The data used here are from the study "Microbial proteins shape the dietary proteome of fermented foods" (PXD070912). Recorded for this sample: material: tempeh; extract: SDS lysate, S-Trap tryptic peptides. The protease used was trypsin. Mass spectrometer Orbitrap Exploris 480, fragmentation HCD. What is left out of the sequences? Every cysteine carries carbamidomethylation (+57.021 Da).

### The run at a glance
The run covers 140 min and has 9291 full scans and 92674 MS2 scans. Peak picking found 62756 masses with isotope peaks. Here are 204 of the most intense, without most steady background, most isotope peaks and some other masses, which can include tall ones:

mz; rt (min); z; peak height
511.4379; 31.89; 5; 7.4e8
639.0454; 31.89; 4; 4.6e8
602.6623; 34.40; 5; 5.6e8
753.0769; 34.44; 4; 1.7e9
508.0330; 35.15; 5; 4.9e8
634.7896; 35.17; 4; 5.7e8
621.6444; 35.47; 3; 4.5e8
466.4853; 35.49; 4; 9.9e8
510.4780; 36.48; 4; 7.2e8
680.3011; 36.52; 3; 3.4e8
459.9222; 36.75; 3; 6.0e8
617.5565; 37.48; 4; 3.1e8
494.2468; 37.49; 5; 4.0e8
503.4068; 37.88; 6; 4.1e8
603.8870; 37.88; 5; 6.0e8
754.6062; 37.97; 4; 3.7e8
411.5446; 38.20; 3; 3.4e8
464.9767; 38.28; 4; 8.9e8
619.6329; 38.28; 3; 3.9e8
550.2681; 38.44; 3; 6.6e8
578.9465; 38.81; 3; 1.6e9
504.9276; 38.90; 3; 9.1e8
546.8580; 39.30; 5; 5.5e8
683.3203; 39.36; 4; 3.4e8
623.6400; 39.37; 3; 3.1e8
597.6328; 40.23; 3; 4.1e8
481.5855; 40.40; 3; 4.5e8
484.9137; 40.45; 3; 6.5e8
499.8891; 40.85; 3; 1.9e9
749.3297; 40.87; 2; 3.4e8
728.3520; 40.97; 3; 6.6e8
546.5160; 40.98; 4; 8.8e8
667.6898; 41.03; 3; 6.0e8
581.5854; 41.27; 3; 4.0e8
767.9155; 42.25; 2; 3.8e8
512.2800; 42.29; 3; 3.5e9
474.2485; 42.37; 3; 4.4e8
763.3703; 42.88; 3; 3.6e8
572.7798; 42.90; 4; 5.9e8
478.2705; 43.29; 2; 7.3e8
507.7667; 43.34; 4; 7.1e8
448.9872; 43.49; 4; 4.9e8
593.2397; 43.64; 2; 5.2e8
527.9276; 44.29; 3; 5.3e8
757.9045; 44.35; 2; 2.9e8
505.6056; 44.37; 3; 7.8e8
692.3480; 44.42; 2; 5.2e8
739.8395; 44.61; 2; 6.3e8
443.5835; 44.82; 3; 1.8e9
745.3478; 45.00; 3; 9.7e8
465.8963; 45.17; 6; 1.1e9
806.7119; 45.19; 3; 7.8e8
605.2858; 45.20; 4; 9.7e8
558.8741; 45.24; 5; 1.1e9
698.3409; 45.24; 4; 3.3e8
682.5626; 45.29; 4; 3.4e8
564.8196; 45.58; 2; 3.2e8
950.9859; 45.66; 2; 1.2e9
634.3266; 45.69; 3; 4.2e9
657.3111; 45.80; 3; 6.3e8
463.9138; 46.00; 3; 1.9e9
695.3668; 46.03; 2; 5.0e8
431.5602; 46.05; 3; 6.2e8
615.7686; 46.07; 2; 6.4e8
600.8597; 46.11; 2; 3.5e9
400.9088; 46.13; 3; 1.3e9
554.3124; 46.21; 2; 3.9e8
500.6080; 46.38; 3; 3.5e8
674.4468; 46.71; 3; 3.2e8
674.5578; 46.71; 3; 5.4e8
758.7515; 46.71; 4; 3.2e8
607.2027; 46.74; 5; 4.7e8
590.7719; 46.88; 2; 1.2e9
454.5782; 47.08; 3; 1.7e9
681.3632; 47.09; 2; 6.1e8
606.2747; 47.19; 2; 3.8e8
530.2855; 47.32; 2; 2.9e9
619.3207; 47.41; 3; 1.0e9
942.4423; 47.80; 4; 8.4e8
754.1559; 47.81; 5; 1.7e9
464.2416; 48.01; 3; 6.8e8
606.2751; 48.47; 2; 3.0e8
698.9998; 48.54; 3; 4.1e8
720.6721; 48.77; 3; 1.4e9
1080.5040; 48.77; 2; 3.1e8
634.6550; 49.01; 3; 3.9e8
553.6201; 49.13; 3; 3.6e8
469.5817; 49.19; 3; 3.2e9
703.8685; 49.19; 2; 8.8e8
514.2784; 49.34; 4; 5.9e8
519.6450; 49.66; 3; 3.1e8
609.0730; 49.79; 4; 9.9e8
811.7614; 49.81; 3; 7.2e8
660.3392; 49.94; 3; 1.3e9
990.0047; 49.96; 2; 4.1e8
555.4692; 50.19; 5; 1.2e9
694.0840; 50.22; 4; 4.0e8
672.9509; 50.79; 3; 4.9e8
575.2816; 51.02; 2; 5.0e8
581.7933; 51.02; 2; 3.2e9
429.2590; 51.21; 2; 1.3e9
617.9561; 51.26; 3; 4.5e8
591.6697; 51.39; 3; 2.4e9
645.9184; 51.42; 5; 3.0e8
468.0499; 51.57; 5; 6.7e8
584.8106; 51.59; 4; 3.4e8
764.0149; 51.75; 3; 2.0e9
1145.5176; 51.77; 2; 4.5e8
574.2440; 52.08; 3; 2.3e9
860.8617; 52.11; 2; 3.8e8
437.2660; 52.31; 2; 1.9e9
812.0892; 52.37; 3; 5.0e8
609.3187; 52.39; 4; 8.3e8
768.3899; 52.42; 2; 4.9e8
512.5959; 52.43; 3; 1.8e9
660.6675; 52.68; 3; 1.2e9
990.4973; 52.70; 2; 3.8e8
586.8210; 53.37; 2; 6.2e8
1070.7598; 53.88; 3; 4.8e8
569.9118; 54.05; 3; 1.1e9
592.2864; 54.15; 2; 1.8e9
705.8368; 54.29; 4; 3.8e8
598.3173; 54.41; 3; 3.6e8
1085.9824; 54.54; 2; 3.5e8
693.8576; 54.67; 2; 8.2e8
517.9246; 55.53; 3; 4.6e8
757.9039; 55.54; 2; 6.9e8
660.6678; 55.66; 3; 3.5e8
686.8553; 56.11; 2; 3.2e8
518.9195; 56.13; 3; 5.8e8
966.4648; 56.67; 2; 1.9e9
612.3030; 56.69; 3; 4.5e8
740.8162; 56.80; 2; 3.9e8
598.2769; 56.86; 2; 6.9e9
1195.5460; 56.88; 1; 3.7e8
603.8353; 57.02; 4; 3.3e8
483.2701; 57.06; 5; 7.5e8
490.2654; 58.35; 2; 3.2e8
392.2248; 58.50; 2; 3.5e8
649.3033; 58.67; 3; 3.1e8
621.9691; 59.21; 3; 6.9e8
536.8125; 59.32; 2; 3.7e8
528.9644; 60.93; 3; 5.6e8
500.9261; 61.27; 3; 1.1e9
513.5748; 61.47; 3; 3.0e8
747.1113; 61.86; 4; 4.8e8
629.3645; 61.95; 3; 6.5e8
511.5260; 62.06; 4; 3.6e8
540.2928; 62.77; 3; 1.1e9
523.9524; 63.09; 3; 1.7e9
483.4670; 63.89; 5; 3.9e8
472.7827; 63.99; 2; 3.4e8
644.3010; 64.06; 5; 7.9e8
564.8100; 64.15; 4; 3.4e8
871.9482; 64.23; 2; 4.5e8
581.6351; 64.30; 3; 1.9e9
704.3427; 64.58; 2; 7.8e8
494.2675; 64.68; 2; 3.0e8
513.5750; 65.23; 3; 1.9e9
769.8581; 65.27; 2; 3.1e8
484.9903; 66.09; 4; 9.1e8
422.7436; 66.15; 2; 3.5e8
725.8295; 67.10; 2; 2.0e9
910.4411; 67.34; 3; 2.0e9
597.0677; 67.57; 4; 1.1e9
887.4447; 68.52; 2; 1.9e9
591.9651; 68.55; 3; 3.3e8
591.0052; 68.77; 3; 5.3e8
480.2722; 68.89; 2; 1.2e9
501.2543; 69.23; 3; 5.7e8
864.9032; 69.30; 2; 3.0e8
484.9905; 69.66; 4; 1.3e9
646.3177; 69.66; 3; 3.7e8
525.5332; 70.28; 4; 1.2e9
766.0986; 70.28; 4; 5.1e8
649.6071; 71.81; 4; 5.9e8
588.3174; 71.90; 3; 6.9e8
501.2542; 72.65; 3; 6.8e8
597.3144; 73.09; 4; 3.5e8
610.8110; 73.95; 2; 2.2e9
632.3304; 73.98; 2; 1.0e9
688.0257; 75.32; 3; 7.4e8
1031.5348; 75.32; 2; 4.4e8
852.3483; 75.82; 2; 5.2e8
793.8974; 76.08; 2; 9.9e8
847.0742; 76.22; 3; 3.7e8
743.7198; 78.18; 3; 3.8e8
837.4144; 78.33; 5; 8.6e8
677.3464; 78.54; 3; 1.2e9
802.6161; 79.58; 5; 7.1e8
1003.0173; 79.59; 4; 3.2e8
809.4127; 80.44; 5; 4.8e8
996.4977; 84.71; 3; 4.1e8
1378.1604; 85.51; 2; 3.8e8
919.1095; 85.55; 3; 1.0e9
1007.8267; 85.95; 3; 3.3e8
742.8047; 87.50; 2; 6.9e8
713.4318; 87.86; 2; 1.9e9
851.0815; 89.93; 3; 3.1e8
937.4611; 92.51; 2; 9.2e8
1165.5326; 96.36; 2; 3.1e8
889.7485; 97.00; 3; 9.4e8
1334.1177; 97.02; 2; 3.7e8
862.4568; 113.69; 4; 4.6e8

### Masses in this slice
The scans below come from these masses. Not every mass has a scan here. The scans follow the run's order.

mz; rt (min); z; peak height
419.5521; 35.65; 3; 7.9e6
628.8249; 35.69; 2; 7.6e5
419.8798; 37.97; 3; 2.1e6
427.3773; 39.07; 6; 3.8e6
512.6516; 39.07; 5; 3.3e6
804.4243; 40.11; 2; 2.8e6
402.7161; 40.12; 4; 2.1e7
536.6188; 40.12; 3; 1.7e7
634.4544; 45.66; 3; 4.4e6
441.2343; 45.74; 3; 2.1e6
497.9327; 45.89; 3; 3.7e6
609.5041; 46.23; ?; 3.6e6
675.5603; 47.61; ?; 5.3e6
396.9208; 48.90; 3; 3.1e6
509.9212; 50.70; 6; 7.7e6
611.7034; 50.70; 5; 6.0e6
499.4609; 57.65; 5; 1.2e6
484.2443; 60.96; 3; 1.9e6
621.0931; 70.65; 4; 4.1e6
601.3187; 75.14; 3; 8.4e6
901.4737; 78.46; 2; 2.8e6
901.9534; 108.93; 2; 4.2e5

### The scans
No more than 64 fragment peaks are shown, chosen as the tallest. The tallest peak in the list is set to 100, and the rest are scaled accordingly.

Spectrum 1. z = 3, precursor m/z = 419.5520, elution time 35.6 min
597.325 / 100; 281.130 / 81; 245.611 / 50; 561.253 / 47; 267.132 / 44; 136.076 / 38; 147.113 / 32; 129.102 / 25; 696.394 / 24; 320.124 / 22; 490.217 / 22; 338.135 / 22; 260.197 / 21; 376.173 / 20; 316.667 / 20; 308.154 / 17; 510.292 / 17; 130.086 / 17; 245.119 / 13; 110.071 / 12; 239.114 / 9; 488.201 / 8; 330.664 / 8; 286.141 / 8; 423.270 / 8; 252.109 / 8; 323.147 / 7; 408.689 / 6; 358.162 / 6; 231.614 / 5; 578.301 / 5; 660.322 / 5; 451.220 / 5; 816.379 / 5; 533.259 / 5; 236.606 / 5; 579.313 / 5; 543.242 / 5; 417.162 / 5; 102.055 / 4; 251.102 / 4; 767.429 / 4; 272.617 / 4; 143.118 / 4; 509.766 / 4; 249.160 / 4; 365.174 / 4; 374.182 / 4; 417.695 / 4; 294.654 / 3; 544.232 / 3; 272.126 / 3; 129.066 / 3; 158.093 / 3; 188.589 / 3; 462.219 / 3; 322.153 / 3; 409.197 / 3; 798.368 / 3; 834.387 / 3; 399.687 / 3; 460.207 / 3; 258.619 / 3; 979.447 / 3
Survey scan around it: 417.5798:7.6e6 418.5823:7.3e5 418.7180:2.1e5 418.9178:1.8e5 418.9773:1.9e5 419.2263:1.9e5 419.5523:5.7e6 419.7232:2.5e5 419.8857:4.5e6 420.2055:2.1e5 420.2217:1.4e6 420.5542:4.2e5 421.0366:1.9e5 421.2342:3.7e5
Proposed sequence: THHNAVSSYIK (very strong)
Identified fragments: 110.07 [imm(H)], 129.10 [y1-18], 130.09 [y1-17], 136.08 [imm(Y)], 147.11 [y1], 188.59 [b3(2+)], 236.61 [b4-18(2+)], 239.11 [b2], 245.61 [b4(2+)], 251.10 [int SY], 252.11 [int HN], 260.20 [y2], 272.13 [b5-18(2+)], 272.62 [b5-17(2+)], 281.13 [b5(2+)], 320.12 [int SSY-18], 322.15 [b6-17(2+)], 323.15 [int HNA], 330.66 [b6(2+)], 338.14 [int SSY], 358.16 [b3-18], 365.17 [b7-18(2+)], 374.18 [b7(2+)], 376.17 [b3], 408.69 [b8-18(2+)], 417.70 [b8(2+)], 451.22 [int SSYI], 460.21 [int HHNA], 462.22 [a4], 490.22 [b4], 509.77 [y9(2+)], 510.29 [y4], 533.26 [a5], 543.24 [b5-18], 544.23 [b5-17], 561.25 [b5], 578.30 [y10(2+)], 579.31 [y5-18], 597.33 [y5], 660.32 [b6], 696.39 [y6], 767.43 [y7], 816.38 [b8-18], 834.39 [b8], 979.45 [b9-18]

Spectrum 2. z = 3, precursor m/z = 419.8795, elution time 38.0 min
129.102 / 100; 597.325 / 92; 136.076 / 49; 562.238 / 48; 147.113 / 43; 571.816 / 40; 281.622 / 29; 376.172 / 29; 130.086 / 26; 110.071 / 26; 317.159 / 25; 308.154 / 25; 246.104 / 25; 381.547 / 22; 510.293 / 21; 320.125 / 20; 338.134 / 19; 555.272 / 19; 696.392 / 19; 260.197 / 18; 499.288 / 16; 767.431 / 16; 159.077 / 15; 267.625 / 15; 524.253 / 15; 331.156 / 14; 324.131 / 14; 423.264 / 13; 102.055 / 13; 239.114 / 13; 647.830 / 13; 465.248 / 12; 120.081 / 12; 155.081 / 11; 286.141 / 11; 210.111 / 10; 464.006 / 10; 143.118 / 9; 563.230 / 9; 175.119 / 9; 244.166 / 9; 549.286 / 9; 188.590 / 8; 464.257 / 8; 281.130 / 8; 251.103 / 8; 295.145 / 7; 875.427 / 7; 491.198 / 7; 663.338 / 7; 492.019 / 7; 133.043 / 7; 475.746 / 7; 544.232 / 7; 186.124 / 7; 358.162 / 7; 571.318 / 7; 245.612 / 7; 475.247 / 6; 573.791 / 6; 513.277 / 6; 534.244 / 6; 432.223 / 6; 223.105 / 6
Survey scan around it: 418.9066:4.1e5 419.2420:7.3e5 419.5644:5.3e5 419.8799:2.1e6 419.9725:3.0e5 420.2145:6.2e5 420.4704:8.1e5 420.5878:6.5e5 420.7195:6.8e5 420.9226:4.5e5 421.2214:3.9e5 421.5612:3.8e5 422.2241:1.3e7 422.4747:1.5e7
Against scan 1, this peptide measures about 0.98 Da heavier. Shared peaks include scan 1's b3, b3(2+), y1, y2, y4, y5, y6 and y7. Moved by the same mass, divided by the ion's charge: scan 1's b4 to 491.20, b4(2+) to 246.10, b5 to 562.24, b5(2+) to 281.62, b6(2+) to 331.16.
Proposed sequence: THHN(deam)AVSSYIK (very strong)
Identified fragments: 110.07 [imm(H)], 129.10 [y1-18], 130.09 [y1-17], 136.08 [imm(Y)], 147.11 [y1], 188.59 [b3(2+)], 239.11 [b2], 246.10 [b4(2+)], 251.10 [int SY], 260.20 [y2], 281.62 [b5(2+)], 286.14 [int N(deam)AV], 320.13 [int SSY-18], 324.13 [int HN(deam)A], 331.16 [b6(2+)], 338.13 [int SSY], 358.16 [b3-18], 376.17 [b3], 423.26 [y3], 491.20 [b4], 510.29 [y4], 534.24 [a5], 544.23 [b5-18], 562.24 [b5], 597.33 [y5], 696.39 [y6], 767.43 [y7]

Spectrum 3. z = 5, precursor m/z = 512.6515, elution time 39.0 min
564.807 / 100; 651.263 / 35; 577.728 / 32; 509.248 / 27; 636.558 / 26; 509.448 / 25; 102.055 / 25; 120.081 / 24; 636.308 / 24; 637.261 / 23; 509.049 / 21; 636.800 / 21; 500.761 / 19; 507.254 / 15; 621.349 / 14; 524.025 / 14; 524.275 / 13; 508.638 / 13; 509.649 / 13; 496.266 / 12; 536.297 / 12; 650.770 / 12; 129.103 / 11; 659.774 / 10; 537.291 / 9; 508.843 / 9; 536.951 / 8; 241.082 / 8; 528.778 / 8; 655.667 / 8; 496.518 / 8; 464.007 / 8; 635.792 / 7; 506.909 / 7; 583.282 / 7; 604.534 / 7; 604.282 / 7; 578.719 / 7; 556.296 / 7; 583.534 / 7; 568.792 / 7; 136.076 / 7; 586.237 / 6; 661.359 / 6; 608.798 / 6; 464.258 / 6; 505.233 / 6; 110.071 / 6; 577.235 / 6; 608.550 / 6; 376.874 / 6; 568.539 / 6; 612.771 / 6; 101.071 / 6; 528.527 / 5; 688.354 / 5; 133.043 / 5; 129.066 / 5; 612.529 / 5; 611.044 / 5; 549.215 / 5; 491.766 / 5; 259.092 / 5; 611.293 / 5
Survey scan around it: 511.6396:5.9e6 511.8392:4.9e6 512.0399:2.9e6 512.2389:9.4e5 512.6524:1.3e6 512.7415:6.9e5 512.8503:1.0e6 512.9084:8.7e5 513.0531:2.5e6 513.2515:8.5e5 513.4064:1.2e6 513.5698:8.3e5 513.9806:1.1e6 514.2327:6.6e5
Proposed sequence: QCAHVCRSDGFIGGQCRGPLRK (weak)
Identified fragments: 101.07 [a1], 110.07 [imm(H)], 120.08 [imm(F)], 129.10 [y1-18], 133.04 [imm(C(cam))], 376.87 [y10(3+)], 509.05 [p-18(5+)], 509.25 [p-17(5+)], 509.45 [p-17(5+) iso1], 509.65 [p-17(5+) iso2], 536.30 [y9(2+)], 549.22 [b9-17(2+)], 556.30 [y10-17(2+)], 564.81 [y10(2+)], 577.24 [b10-18(2+)], 577.73 [b10-17(2+)], 586.24 [b10(2+)], 621.35 [y11(2+)], 650.77 [b11-18(2+)], 651.26 [b11-17(2+)], 659.77 [b11(2+)], 688.35 [y18(3+)]

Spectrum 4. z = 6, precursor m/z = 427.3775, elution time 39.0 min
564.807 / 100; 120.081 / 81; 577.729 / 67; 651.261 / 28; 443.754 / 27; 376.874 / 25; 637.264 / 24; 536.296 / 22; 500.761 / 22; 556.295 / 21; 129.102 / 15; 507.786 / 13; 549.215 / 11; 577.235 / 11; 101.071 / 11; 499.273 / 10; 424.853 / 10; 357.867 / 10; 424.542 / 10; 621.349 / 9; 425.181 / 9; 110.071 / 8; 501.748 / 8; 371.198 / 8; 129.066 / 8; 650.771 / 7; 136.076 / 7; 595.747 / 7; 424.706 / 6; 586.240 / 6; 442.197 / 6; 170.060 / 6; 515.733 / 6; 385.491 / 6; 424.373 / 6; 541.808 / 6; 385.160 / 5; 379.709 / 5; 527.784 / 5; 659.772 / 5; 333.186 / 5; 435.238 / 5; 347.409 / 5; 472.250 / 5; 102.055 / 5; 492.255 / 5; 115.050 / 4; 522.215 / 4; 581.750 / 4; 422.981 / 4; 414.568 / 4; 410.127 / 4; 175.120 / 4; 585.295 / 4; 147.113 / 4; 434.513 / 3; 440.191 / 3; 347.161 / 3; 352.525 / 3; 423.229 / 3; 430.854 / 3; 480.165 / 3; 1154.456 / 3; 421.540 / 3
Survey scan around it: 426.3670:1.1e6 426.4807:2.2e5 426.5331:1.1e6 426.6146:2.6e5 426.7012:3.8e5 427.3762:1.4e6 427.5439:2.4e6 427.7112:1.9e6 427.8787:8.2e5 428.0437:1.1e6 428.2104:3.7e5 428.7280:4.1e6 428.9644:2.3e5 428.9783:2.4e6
Proposed sequence: QCAHVCRSDGFIGGQCRGPLRK (strong)
Identified fragments: 101.07 [a1], 110.07 [imm(H)], 115.05 [int GG], 120.08 [imm(F)], 129.10 [y1-18], 147.11 [y1], 357.87 [y9(3+)], 376.87 [y10(3+)], 414.57 [y11(3+)], 424.37 [p-18(6+)], 424.54 [p-17(6+)], 424.71 [p-17(6+) iso1], 435.24 [y7-17(2+)], 440.19 [b11(3+)], 443.75 [y7(2+)], 480.17 [b4-17], 499.27 [y8-17(2+)], 507.79 [y8(2+)], 527.78 [y9-17(2+)], 536.30 [y9(2+)], 549.22 [b9-17(2+)], 556.30 [y10-17(2+)], 564.81 [y10(2+)], 577.24 [b10-18(2+)], 577.73 [b10-17(2+)], 586.24 [b10(2+)], 621.35 [y11(2+)], 650.77 [b11-18(2+)], 651.26 [b11-17(2+)], 659.77 [b11(2+)], 1154.46 [b10-17]

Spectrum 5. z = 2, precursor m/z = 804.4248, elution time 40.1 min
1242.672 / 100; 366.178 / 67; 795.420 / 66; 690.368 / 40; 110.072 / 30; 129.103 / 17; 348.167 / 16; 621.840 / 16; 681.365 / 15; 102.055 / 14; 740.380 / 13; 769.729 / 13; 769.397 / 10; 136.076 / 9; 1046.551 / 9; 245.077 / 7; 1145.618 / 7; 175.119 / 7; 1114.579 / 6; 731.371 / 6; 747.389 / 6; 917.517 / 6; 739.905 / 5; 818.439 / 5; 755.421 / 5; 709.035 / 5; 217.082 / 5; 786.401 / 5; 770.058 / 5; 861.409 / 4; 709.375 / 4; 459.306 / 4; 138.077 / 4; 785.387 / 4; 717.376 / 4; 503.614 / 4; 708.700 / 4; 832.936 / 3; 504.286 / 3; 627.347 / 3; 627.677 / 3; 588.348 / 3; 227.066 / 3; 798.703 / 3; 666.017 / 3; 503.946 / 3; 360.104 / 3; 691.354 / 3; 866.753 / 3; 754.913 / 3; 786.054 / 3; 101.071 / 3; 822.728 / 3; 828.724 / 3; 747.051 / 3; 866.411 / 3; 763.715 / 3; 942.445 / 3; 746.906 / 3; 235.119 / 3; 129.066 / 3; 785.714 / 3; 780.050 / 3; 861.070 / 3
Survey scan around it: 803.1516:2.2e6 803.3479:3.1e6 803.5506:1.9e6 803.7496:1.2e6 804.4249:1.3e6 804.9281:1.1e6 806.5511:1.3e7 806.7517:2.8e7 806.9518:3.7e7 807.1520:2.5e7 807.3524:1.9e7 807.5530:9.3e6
Proposed sequence: EVHPVEVTEEGVRK (very strong)
Identified fragments: 102.06 [a1], 110.07 [imm(H)], 129.10 [y1-18], 235.12 [int HP], 348.17 [b3-18], 366.18 [b3], 459.31 [y4], 588.35 [y5], 621.84 [y11(2+)], 681.37 [y12-18(2+)], 690.37 [y12(2+)], 731.37 [b13(2+)], 739.91 [y13(2+)], 795.42 [p-18(2+)], 818.44 [y7], 1046.55 [y9], 1145.62 [y10], 1242.67 [y11]

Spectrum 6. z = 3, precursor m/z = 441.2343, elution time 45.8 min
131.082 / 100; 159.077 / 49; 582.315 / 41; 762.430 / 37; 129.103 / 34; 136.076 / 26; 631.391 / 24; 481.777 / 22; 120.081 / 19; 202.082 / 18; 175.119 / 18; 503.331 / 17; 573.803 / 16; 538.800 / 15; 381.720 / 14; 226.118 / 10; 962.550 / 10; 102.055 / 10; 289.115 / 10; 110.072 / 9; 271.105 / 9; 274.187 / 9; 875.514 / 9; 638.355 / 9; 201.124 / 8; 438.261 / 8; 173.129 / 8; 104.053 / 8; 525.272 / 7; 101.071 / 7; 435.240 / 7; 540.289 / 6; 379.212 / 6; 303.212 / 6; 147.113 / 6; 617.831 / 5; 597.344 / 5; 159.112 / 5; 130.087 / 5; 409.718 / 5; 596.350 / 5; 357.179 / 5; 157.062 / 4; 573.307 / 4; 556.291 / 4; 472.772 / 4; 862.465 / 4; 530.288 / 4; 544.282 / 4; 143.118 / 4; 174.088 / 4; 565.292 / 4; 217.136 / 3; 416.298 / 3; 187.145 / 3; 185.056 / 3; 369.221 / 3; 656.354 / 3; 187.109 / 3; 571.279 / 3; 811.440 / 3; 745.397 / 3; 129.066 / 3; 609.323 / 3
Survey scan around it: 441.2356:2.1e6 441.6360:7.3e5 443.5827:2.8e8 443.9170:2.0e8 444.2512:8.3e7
Proposed sequence: SASNSLMQSLKR (very strong)
Identified fragments: 101.07 [imm(Q)], 104.05 [imm(M)], 131.08 [a2], 159.08 [b2], 173.13 [int SL-28], 174.09 [int SN-28], 175.12 [y1], 201.12 [int SL], 202.08 [int SN], 271.11 [int SNS-18], 289.12 [int SNS], 303.21 [y2], 381.72 [y6(2+)], 416.30 [y3], 438.26 [y7(2+)], 472.77 [y8-18(2+)], 481.78 [y8(2+)], 503.33 [y4], 530.29 [y9-17(2+)], 538.80 [y9(2+)], 565.29 [b11-18(2+)], 573.31 [y10-18(2+)], 573.80 [y10-17(2+)], 582.32 [y10(2+)], 609.32 [y11-17(2+)], 617.83 [y11(2+)], 631.39 [y5], 745.40 [y6-17], 762.43 [y6], 875.51 [y7], 962.55 [y8]

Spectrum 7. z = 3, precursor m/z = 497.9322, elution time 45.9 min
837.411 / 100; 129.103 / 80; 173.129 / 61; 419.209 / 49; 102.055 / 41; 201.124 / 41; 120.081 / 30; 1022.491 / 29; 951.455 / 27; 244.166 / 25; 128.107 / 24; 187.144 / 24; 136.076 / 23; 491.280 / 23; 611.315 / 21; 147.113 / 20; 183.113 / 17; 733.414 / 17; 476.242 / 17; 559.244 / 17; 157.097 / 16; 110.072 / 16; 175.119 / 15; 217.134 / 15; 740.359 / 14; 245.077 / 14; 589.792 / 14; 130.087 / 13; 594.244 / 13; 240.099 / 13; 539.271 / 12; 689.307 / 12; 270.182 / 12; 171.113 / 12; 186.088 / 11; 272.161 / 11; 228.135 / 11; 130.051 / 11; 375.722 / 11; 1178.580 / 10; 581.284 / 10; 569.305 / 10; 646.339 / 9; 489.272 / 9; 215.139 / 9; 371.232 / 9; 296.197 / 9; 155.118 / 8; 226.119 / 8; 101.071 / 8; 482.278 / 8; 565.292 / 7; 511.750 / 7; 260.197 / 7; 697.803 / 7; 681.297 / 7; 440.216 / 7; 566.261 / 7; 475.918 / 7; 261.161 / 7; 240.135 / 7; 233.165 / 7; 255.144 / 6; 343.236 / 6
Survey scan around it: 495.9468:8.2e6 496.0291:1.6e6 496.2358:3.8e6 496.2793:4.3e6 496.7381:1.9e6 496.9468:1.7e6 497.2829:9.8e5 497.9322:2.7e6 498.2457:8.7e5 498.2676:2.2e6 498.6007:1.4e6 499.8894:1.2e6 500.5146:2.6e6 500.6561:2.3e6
Proposed sequence: VTLGVANPEETHPK (very strong)
Identified fragments: 102.06 [imm(E)], 110.07 [imm(H)], 129.10 [y1-18], 130.09 [y1-17], 147.11 [y1], 157.10 [int GV], 171.11 [int LG], 173.13 [a2], 183.11 [b2-18], 186.09 [int AN], 187.14 [int TL-28], 201.12 [b2], 215.14 [int TL], 228.14 [int GVA], 244.17 [y2], 270.18 [int LGV], 272.16 [int TLG], 296.20 [b3-18], 343.24 [a4], 371.23 [b4], 419.21 [y7(2+)], 511.75 [y9(2+)], 581.28 [y11-17(2+)], 589.79 [y11(2+)], 611.32 [y5], 646.34 [y12(2+)], 740.36 [y6], 837.41 [y7], 951.46 [y8], 1022.49 [y9], 1178.58 [y11]

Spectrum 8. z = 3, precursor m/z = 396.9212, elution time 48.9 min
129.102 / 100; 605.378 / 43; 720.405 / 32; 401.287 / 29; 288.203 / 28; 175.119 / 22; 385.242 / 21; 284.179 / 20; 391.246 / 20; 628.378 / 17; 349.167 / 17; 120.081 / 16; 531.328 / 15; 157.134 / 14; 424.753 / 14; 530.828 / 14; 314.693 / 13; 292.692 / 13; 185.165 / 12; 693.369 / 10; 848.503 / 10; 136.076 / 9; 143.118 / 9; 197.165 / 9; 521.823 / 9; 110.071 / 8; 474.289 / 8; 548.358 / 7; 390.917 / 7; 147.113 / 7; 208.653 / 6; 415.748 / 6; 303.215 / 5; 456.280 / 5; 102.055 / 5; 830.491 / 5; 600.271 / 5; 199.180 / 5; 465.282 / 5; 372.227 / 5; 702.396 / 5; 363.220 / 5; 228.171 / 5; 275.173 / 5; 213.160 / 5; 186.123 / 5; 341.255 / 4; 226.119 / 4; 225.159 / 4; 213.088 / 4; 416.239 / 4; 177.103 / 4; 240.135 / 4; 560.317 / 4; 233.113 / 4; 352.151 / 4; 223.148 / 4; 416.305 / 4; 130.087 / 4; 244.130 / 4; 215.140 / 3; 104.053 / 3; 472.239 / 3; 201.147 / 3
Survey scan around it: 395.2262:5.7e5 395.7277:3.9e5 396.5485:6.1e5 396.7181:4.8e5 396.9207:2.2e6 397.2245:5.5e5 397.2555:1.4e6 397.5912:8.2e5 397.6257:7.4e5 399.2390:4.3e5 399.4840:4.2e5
Proposed sequence: KLVKDGFIIR (very strong)
Identified fragments: 120.08 [imm(F)], 175.12 [y1], 185.17 [int LV-28], 201.15 [y3(2+)], 213.16 [int LV], 225.16 [b2-17], 228.17 [int VK], 244.13 [int KD], 284.18 [b5-17(2+)], 288.20 [y2], 292.69 [b5(2+)], 341.26 [b3], 390.92 [p-18(3+)], 391.25 [p-17(3+)], 401.29 [y3], 415.75 [y7-18(2+)], 416.24 [y7-17(2+)], 424.75 [y7(2+)], 456.28 [int LVKD], 465.28 [y8-18(2+)], 474.29 [y8(2+)], 521.82 [y9-18(2+)], 530.83 [y9(2+)], 531.33 [y4-17], 548.36 [y4], 605.38 [y5], 702.40 [y6-18], 720.41 [y6], 830.49 [y7-18], 848.50 [y7]

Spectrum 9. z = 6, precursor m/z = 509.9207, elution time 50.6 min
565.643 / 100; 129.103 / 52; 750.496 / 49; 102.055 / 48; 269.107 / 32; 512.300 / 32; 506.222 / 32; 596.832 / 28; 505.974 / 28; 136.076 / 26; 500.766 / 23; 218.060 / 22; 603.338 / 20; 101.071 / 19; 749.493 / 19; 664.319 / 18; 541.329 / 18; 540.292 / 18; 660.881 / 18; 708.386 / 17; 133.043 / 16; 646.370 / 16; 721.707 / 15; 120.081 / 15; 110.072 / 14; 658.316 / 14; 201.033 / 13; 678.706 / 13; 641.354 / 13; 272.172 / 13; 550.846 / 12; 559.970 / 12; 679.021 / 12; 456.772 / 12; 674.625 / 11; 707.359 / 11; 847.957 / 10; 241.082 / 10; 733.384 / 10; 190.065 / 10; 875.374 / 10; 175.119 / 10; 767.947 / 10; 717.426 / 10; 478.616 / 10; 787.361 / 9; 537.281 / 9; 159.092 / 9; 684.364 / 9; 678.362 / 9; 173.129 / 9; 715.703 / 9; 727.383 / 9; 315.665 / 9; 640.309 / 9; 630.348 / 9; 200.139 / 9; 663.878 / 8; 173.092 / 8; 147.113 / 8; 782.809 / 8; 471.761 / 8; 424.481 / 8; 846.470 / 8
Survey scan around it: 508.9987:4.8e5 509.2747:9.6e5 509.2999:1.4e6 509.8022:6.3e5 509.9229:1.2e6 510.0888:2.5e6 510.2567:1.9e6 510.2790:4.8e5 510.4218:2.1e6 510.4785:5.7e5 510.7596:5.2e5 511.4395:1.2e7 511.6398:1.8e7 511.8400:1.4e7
Proposed sequence: GCETRN(deam)GVEENICTLKLHENIARPSR (strong)
Identified fragments: 102.06 [imm(E)], 110.07 [imm(H)], 133.04 [imm(C(cam))], 175.12 [y1], 190.07 [a2], 218.06 [b2], 471.76 [y8(2+)], 478.62 [y12(3+)], 512.30 [y13(3+)], 540.29 [y9(2+)], 565.64 [y14(3+)], 596.83 [y10(2+)], 603.34 [y15(3+)], 641.35 [y16(3+)], 660.88 [y11(2+)], 684.36 [y17(3+)], 717.43 [y12(2+)], 727.38 [y18(3+)], 767.95 [y13(2+)], 847.96 [y14(2+)], 875.37 [b8]

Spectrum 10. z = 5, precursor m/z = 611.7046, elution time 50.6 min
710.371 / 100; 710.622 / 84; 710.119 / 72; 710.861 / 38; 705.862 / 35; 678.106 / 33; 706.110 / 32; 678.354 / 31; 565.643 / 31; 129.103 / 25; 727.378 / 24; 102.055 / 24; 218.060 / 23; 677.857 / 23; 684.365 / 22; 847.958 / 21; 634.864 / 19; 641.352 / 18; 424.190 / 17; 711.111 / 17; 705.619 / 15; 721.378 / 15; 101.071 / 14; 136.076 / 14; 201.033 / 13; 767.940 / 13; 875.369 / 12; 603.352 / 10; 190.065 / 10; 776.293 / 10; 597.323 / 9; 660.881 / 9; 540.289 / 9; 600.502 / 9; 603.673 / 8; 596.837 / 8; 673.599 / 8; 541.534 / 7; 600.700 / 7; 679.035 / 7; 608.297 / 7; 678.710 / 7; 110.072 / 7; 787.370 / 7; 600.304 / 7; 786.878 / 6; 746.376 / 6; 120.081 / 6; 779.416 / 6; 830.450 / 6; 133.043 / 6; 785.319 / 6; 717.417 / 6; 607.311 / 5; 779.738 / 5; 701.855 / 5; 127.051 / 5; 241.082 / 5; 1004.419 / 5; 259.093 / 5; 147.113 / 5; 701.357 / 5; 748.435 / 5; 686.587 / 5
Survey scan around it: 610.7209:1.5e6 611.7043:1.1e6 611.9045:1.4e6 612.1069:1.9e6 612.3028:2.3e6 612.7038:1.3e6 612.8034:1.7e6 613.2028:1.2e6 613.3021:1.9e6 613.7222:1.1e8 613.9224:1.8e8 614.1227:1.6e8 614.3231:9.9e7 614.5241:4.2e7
Same neutral mass as scan 9, in a different charge state and at about the same time. The peaks in common include scan 9's y11(2+), y12(2+), y13(2+), y14(2+), y14(3+), y16(3+), y17(3+) and y18(3+).
Proposed sequence: GCETRN(deam)GVEENICTLKLHENIARPSR (strong)
Identified fragments: 102.06 [imm(E)], 110.07 [imm(H)], 133.04 [imm(C(cam))], 190.07 [a2], 218.06 [b2], 540.29 [y9(2+)], 565.64 [y14(3+)], 596.84 [y10(2+)], 600.30 [y25(5+)], 600.50 [y25(5+) iso1], 600.70 [y25(5+) iso2], 608.30 [p-17(5+)], 641.35 [y16(3+)], 660.88 [y11(2+)], 684.37 [y17(3+)], 717.42 [y12(2+)], 727.38 [y18(3+)], 767.94 [y13(2+)], 776.29 [b7], 779.42 [y20(3+)], 847.96 [y14(2+)], 875.37 [b8], 1004.42 [b9]

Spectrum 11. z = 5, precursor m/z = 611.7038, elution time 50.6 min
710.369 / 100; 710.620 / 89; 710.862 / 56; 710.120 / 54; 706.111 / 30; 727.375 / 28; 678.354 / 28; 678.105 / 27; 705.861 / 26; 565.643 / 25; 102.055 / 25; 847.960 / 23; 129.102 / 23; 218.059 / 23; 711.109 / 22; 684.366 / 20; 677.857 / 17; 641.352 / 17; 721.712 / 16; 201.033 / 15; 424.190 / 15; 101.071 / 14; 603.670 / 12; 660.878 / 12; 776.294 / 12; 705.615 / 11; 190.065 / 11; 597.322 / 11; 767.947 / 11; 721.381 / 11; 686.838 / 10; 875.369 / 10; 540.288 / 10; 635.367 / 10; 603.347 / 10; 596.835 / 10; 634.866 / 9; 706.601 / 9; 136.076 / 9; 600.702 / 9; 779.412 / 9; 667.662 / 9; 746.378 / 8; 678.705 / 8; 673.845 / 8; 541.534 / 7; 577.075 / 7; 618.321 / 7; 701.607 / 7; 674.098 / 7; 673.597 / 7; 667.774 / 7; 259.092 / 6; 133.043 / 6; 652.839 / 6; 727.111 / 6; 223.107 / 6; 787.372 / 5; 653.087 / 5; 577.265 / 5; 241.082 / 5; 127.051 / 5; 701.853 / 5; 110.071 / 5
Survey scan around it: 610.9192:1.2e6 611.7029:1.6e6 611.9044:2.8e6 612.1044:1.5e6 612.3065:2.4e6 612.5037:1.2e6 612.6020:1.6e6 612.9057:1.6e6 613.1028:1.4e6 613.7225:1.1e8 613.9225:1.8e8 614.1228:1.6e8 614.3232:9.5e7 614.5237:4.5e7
The same neutral mass as scan 9, in a different charge state and at about the same time. Recurring here: that scan's y10(2+), y11(2+), y13(2+), y14(2+), y14(3+), y16(3+), y17(3+) and y18(3+).
Proposed sequence: GCETRN(deam)GVEENICTLKLHENIARPSR (strong)
Identified fragments: 102.06 [imm(E)], 110.07 [imm(H)], 133.04 [imm(C(cam))], 190.07 [a2], 218.06 [b2], 540.29 [y9(2+)], 565.64 [y14(3+)], 596.84 [y10(2+)], 641.35 [y16(3+)], 660.88 [y11(2+)], 684.37 [y17(3+)], 727.38 [y18(3+)], 767.95 [y13(2+)], 776.29 [b7], 779.41 [y20(3+)], 847.96 [y14(2+)], 875.37 [b8]

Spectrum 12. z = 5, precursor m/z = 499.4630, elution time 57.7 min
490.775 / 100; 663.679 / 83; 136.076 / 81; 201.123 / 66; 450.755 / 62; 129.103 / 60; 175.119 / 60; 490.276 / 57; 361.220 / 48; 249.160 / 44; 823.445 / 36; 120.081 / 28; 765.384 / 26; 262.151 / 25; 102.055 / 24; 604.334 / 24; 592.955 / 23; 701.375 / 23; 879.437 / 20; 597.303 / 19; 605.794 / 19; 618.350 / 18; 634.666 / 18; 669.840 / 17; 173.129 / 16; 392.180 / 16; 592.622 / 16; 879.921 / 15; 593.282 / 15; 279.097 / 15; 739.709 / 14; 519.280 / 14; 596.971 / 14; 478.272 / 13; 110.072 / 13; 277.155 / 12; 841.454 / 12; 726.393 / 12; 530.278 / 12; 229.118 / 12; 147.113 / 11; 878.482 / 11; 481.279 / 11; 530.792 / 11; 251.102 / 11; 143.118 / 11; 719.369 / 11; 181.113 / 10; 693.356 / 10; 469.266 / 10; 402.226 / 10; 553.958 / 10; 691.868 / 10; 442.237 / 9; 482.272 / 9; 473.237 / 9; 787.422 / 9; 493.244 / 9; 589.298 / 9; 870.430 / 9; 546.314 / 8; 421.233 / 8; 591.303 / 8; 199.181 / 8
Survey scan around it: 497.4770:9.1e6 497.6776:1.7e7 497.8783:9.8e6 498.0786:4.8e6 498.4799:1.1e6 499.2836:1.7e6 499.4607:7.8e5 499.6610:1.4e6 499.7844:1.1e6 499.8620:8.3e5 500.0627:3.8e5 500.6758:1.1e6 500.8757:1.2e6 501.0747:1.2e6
Proposed sequence: IYDISLEAHIKPAGHEDSGVVSR (very strong)
Identified fragments: 102.06 [imm(E)], 110.07 [imm(H)], 136.08 [imm(Y)], 173.13 [int IS-28], 175.12 [y1], 181.11 [y3(2+)], 201.12 [int IS], 229.12 [int DI], 249.16 [a2], 251.10 [int YD-28], 262.15 [y2], 277.16 [b2], 279.10 [int YD], 361.22 [y3], 392.18 [b3], 493.24 [y9(2+)], 530.28 [y15(3+)], 553.96 [y16(3+)], 596.97 [y17(3+)], 597.30 [y17(3+) iso1], 604.33 [y6], 605.79 [y12(2+)], 634.67 [y18(3+)], 663.68 [y19(3+)], 669.84 [y13(2+)], 701.38 [y20(3+)], 719.37 [y7], 726.39 [b13(2+)], 739.71 [y21(3+)], 823.45 [b15(2+)], 879.44 [b16-17(2+)]

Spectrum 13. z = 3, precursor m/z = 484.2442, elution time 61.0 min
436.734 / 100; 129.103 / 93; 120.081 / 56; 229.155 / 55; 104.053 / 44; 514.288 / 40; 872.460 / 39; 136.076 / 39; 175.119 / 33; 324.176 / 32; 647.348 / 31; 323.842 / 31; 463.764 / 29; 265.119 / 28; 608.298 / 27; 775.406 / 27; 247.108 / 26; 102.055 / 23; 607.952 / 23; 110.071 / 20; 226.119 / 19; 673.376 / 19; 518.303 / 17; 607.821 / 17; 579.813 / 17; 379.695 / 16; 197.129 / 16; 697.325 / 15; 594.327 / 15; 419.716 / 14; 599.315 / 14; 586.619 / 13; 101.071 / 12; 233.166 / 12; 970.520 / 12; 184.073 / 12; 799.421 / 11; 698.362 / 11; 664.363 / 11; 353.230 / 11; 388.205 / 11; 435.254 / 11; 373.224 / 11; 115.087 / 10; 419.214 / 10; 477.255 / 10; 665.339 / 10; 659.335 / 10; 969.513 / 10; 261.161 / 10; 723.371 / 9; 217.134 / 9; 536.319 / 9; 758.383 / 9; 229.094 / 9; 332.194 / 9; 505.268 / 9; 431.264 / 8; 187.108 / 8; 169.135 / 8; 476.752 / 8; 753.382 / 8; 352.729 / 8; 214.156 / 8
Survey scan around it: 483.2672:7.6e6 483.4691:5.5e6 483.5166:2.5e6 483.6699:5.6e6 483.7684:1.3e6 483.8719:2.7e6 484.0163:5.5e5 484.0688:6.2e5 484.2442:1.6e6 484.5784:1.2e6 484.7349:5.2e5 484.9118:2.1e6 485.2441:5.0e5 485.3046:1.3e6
Proposed sequence: EYMTGPVHGIHPL (very strong)
Identified fragments: 102.06 [a1], 104.05 [imm(M)], 110.07 [imm(H)], 136.08 [imm(Y)], 229.16 [y2], 265.12 [a2], 435.25 [y8(2+)], 463.76 [y9(2+)], 514.29 [y10(2+)], 536.32 [y5], 579.81 [y11(2+)], 673.38 [y6]

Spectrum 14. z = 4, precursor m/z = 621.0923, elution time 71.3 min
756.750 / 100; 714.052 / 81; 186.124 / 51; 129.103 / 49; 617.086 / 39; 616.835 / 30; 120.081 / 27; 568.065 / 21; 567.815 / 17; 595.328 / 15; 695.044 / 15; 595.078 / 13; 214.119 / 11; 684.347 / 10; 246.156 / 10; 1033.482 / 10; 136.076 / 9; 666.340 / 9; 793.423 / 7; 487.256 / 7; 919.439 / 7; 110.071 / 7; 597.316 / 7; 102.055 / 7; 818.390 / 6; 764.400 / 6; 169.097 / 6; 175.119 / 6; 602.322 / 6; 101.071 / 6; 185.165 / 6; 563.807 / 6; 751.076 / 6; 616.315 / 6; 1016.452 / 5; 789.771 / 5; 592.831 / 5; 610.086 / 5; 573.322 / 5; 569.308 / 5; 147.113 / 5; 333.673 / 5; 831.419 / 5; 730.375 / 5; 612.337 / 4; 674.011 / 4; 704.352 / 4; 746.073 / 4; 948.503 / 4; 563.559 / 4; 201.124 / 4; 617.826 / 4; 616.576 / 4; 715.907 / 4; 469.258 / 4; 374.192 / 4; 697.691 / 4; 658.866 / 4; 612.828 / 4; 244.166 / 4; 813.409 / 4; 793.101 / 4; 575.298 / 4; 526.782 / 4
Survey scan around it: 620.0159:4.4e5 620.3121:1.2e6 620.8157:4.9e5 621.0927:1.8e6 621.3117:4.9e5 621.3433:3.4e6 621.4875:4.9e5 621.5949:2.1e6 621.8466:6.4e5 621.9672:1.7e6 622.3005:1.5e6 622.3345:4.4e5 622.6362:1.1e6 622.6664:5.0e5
Proposed sequence: NVKGPVREGDILTLLESEREAR (very strong)
Identified fragments: 102.06 [imm(E)], 175.12 [y1], 186.12 [a2], 214.12 [b2], 246.16 [y2], 374.19 [y6(2+)], 526.78 [b10(2+)], 567.82 [y20(4+)], 568.07 [y20(4+) iso1], 602.32 [y10(2+)], 616.84 [p-17(4+)], 617.09 [p-17(4+) iso1], 658.87 [y11(2+)], 695.04 [y18(3+)], 714.05 [y19(3+)], 746.07 [b20(3+)], 756.75 [y20(3+)], 764.40 [y13-17(2+)], 789.77 [y21(3+)]
Probable second peptide in the scan: HFLAQSFNTNEDIAEK, 3+, precursor 621.97. Ions: 147.11 [y1], 469.26 [b4], 597.32 [b5], 684.35 [b6], 704.35 [y6], 818.39 [y7], 831.42 [b7], 919.44 [y8], 1033.48 [y9]

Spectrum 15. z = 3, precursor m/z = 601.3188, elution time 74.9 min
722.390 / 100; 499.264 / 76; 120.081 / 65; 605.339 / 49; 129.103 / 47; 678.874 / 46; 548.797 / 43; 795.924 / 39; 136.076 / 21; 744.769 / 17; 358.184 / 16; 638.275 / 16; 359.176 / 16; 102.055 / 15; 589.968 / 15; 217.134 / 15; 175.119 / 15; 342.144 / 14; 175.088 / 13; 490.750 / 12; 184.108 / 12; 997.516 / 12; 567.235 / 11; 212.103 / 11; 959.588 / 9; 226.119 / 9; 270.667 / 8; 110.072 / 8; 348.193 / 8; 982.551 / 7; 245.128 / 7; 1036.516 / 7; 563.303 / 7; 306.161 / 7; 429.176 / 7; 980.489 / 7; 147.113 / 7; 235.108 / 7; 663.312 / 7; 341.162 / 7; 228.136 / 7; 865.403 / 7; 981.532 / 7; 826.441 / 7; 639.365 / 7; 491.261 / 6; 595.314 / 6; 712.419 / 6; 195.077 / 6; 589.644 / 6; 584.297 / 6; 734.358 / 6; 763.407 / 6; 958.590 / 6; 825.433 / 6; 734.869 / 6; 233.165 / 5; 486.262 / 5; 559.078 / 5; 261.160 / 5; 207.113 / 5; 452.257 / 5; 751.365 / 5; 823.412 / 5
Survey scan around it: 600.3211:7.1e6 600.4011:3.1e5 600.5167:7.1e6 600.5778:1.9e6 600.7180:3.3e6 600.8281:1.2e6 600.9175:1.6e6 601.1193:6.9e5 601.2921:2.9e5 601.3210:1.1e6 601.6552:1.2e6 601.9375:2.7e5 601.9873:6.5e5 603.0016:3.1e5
Proposed sequence: NPFSFLVPPQESQRR (very strong)
Identified fragments: 102.06 [imm(E)], 120.08 [imm(F)], 175.12 [y1], 184.11 [a2], 195.08 [b2-17], 207.11 [int FS-28], 212.10 [b2], 217.13 [int PF-28], 226.12 [int PQ], 233.17 [int FL-28], 235.11 [int FS], 245.13 [int PF], 261.16 [int FL], 341.16 [b3-18], 342.14 [b3-17], 348.19 [int SFL], 359.18 [b3], 429.18 [b4-17], 490.75 [y8-17(2+)], 499.26 [y8(2+)], 548.80 [y9(2+)], 563.30 [y14(3+)], 595.31 [p-18(3+)], 605.34 [y10(2+)], 678.87 [y11(2+)], 722.39 [y12(2+)], 795.92 [y13(2+)], 980.49 [y8-17], 997.52 [y8]

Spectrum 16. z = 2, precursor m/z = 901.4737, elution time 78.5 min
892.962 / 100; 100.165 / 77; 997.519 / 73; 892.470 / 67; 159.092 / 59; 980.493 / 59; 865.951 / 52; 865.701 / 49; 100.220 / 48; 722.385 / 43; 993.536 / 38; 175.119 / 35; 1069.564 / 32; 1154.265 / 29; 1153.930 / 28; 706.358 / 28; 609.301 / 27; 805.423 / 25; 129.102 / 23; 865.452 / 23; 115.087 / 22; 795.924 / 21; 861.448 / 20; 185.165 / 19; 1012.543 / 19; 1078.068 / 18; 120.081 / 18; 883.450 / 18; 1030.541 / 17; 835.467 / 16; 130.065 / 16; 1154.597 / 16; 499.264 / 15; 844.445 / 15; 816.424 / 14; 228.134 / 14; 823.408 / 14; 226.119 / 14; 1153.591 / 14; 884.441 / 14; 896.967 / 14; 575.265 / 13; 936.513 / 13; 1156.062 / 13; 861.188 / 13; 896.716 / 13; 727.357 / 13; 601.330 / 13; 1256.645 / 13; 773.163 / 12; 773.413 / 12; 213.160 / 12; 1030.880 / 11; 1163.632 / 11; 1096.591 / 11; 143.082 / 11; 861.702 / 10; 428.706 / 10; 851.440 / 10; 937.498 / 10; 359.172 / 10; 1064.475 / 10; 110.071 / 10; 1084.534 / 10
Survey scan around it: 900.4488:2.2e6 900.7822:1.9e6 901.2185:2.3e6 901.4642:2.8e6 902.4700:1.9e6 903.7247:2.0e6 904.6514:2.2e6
The same neutral mass as scan 15, in a different charge state, but 4 min later. Shared peaks include that scan's b3, y1, y8, y8(2+), y12(2+) and y13(2+).
Proposed sequence: NPFSFLVPPQESQRR (very strong)
Identified fragments: 120.08 [imm(F)], 175.12 [y1], 359.17 [b3], 499.26 [y8(2+)], 575.27 [b5-18], 706.36 [b6], 722.39 [y12(2+)], 795.92 [y13(2+)], 805.42 [b7], 844.45 [y14(2+)], 883.45 [y7-17], 892.47 [p-18(2+)], 892.96 [p-17(2+)], 980.49 [y8-17], 997.52 [y8], 1096.59 [y9], 1256.65 [b11]

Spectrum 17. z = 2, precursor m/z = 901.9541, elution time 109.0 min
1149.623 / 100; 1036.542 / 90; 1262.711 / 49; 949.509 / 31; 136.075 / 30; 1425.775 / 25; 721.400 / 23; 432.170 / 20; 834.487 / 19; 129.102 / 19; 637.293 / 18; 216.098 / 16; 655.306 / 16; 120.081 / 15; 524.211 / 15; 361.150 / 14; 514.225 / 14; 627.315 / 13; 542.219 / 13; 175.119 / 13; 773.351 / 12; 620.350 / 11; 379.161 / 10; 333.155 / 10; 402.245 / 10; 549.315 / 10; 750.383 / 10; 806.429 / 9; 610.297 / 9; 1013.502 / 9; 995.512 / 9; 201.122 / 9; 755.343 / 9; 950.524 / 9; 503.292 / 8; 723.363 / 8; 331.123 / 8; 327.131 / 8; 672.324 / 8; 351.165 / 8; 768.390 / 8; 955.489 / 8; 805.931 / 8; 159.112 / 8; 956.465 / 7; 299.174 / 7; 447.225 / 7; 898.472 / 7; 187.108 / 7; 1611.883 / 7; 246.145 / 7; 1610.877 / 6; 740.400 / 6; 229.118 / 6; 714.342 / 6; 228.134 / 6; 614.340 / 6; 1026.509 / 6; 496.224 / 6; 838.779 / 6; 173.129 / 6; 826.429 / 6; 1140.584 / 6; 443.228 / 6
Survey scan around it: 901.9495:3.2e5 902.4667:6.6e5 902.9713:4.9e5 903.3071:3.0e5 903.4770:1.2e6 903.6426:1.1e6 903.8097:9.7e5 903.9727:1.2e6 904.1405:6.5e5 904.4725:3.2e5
Proposed sequence: TNDTPMIGTLAGANSLLN (strong)
Identified fragments: 216.10 [b2], 228.13 [y2-18], 229.12 [y2-17], 246.15 [y2], 331.12 [b3], 432.17 [b4], 755.34 [b7-18], 773.35 [b7]

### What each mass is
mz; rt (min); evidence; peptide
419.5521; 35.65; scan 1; THHNAVSSYIK
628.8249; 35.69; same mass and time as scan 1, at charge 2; THHNAVSSYIK
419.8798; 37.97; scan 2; THHN(deam)AVSSYIK
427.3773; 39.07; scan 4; QCAHVCRSDGFIGGQCRGPLRK
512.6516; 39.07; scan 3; QCAHVCRSDGFIGGQCRGPLRK (uncertain)
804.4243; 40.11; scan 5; EVHPVEVTEEGVRK
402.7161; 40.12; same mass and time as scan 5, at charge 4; EVHPVEVTEEGVRK
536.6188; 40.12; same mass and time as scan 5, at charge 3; EVHPVEVTEEGVRK
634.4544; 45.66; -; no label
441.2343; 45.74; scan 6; SASNSLMQSLKR
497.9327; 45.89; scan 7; VTLGVANPEETHPK
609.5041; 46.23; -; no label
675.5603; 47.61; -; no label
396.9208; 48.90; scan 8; KLVKDGFIIR
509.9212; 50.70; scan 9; GCETRN(deam)GVEENICTLKLHENIARPSR
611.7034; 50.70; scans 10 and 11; GCETRN(deam)GVEENICTLKLHENIARPSR
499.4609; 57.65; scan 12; IYDISLEAHIKPAGHEDSGVVSR
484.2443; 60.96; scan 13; EYMTGPVHGIHPL
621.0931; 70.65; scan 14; NVKGPVREGDILTLLESEREAR
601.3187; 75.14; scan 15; NPFSFLVPPQESQRR
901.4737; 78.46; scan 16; NPFSFLVPPQESQRR
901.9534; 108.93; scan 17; TNDTPMIGTLAGANSLLN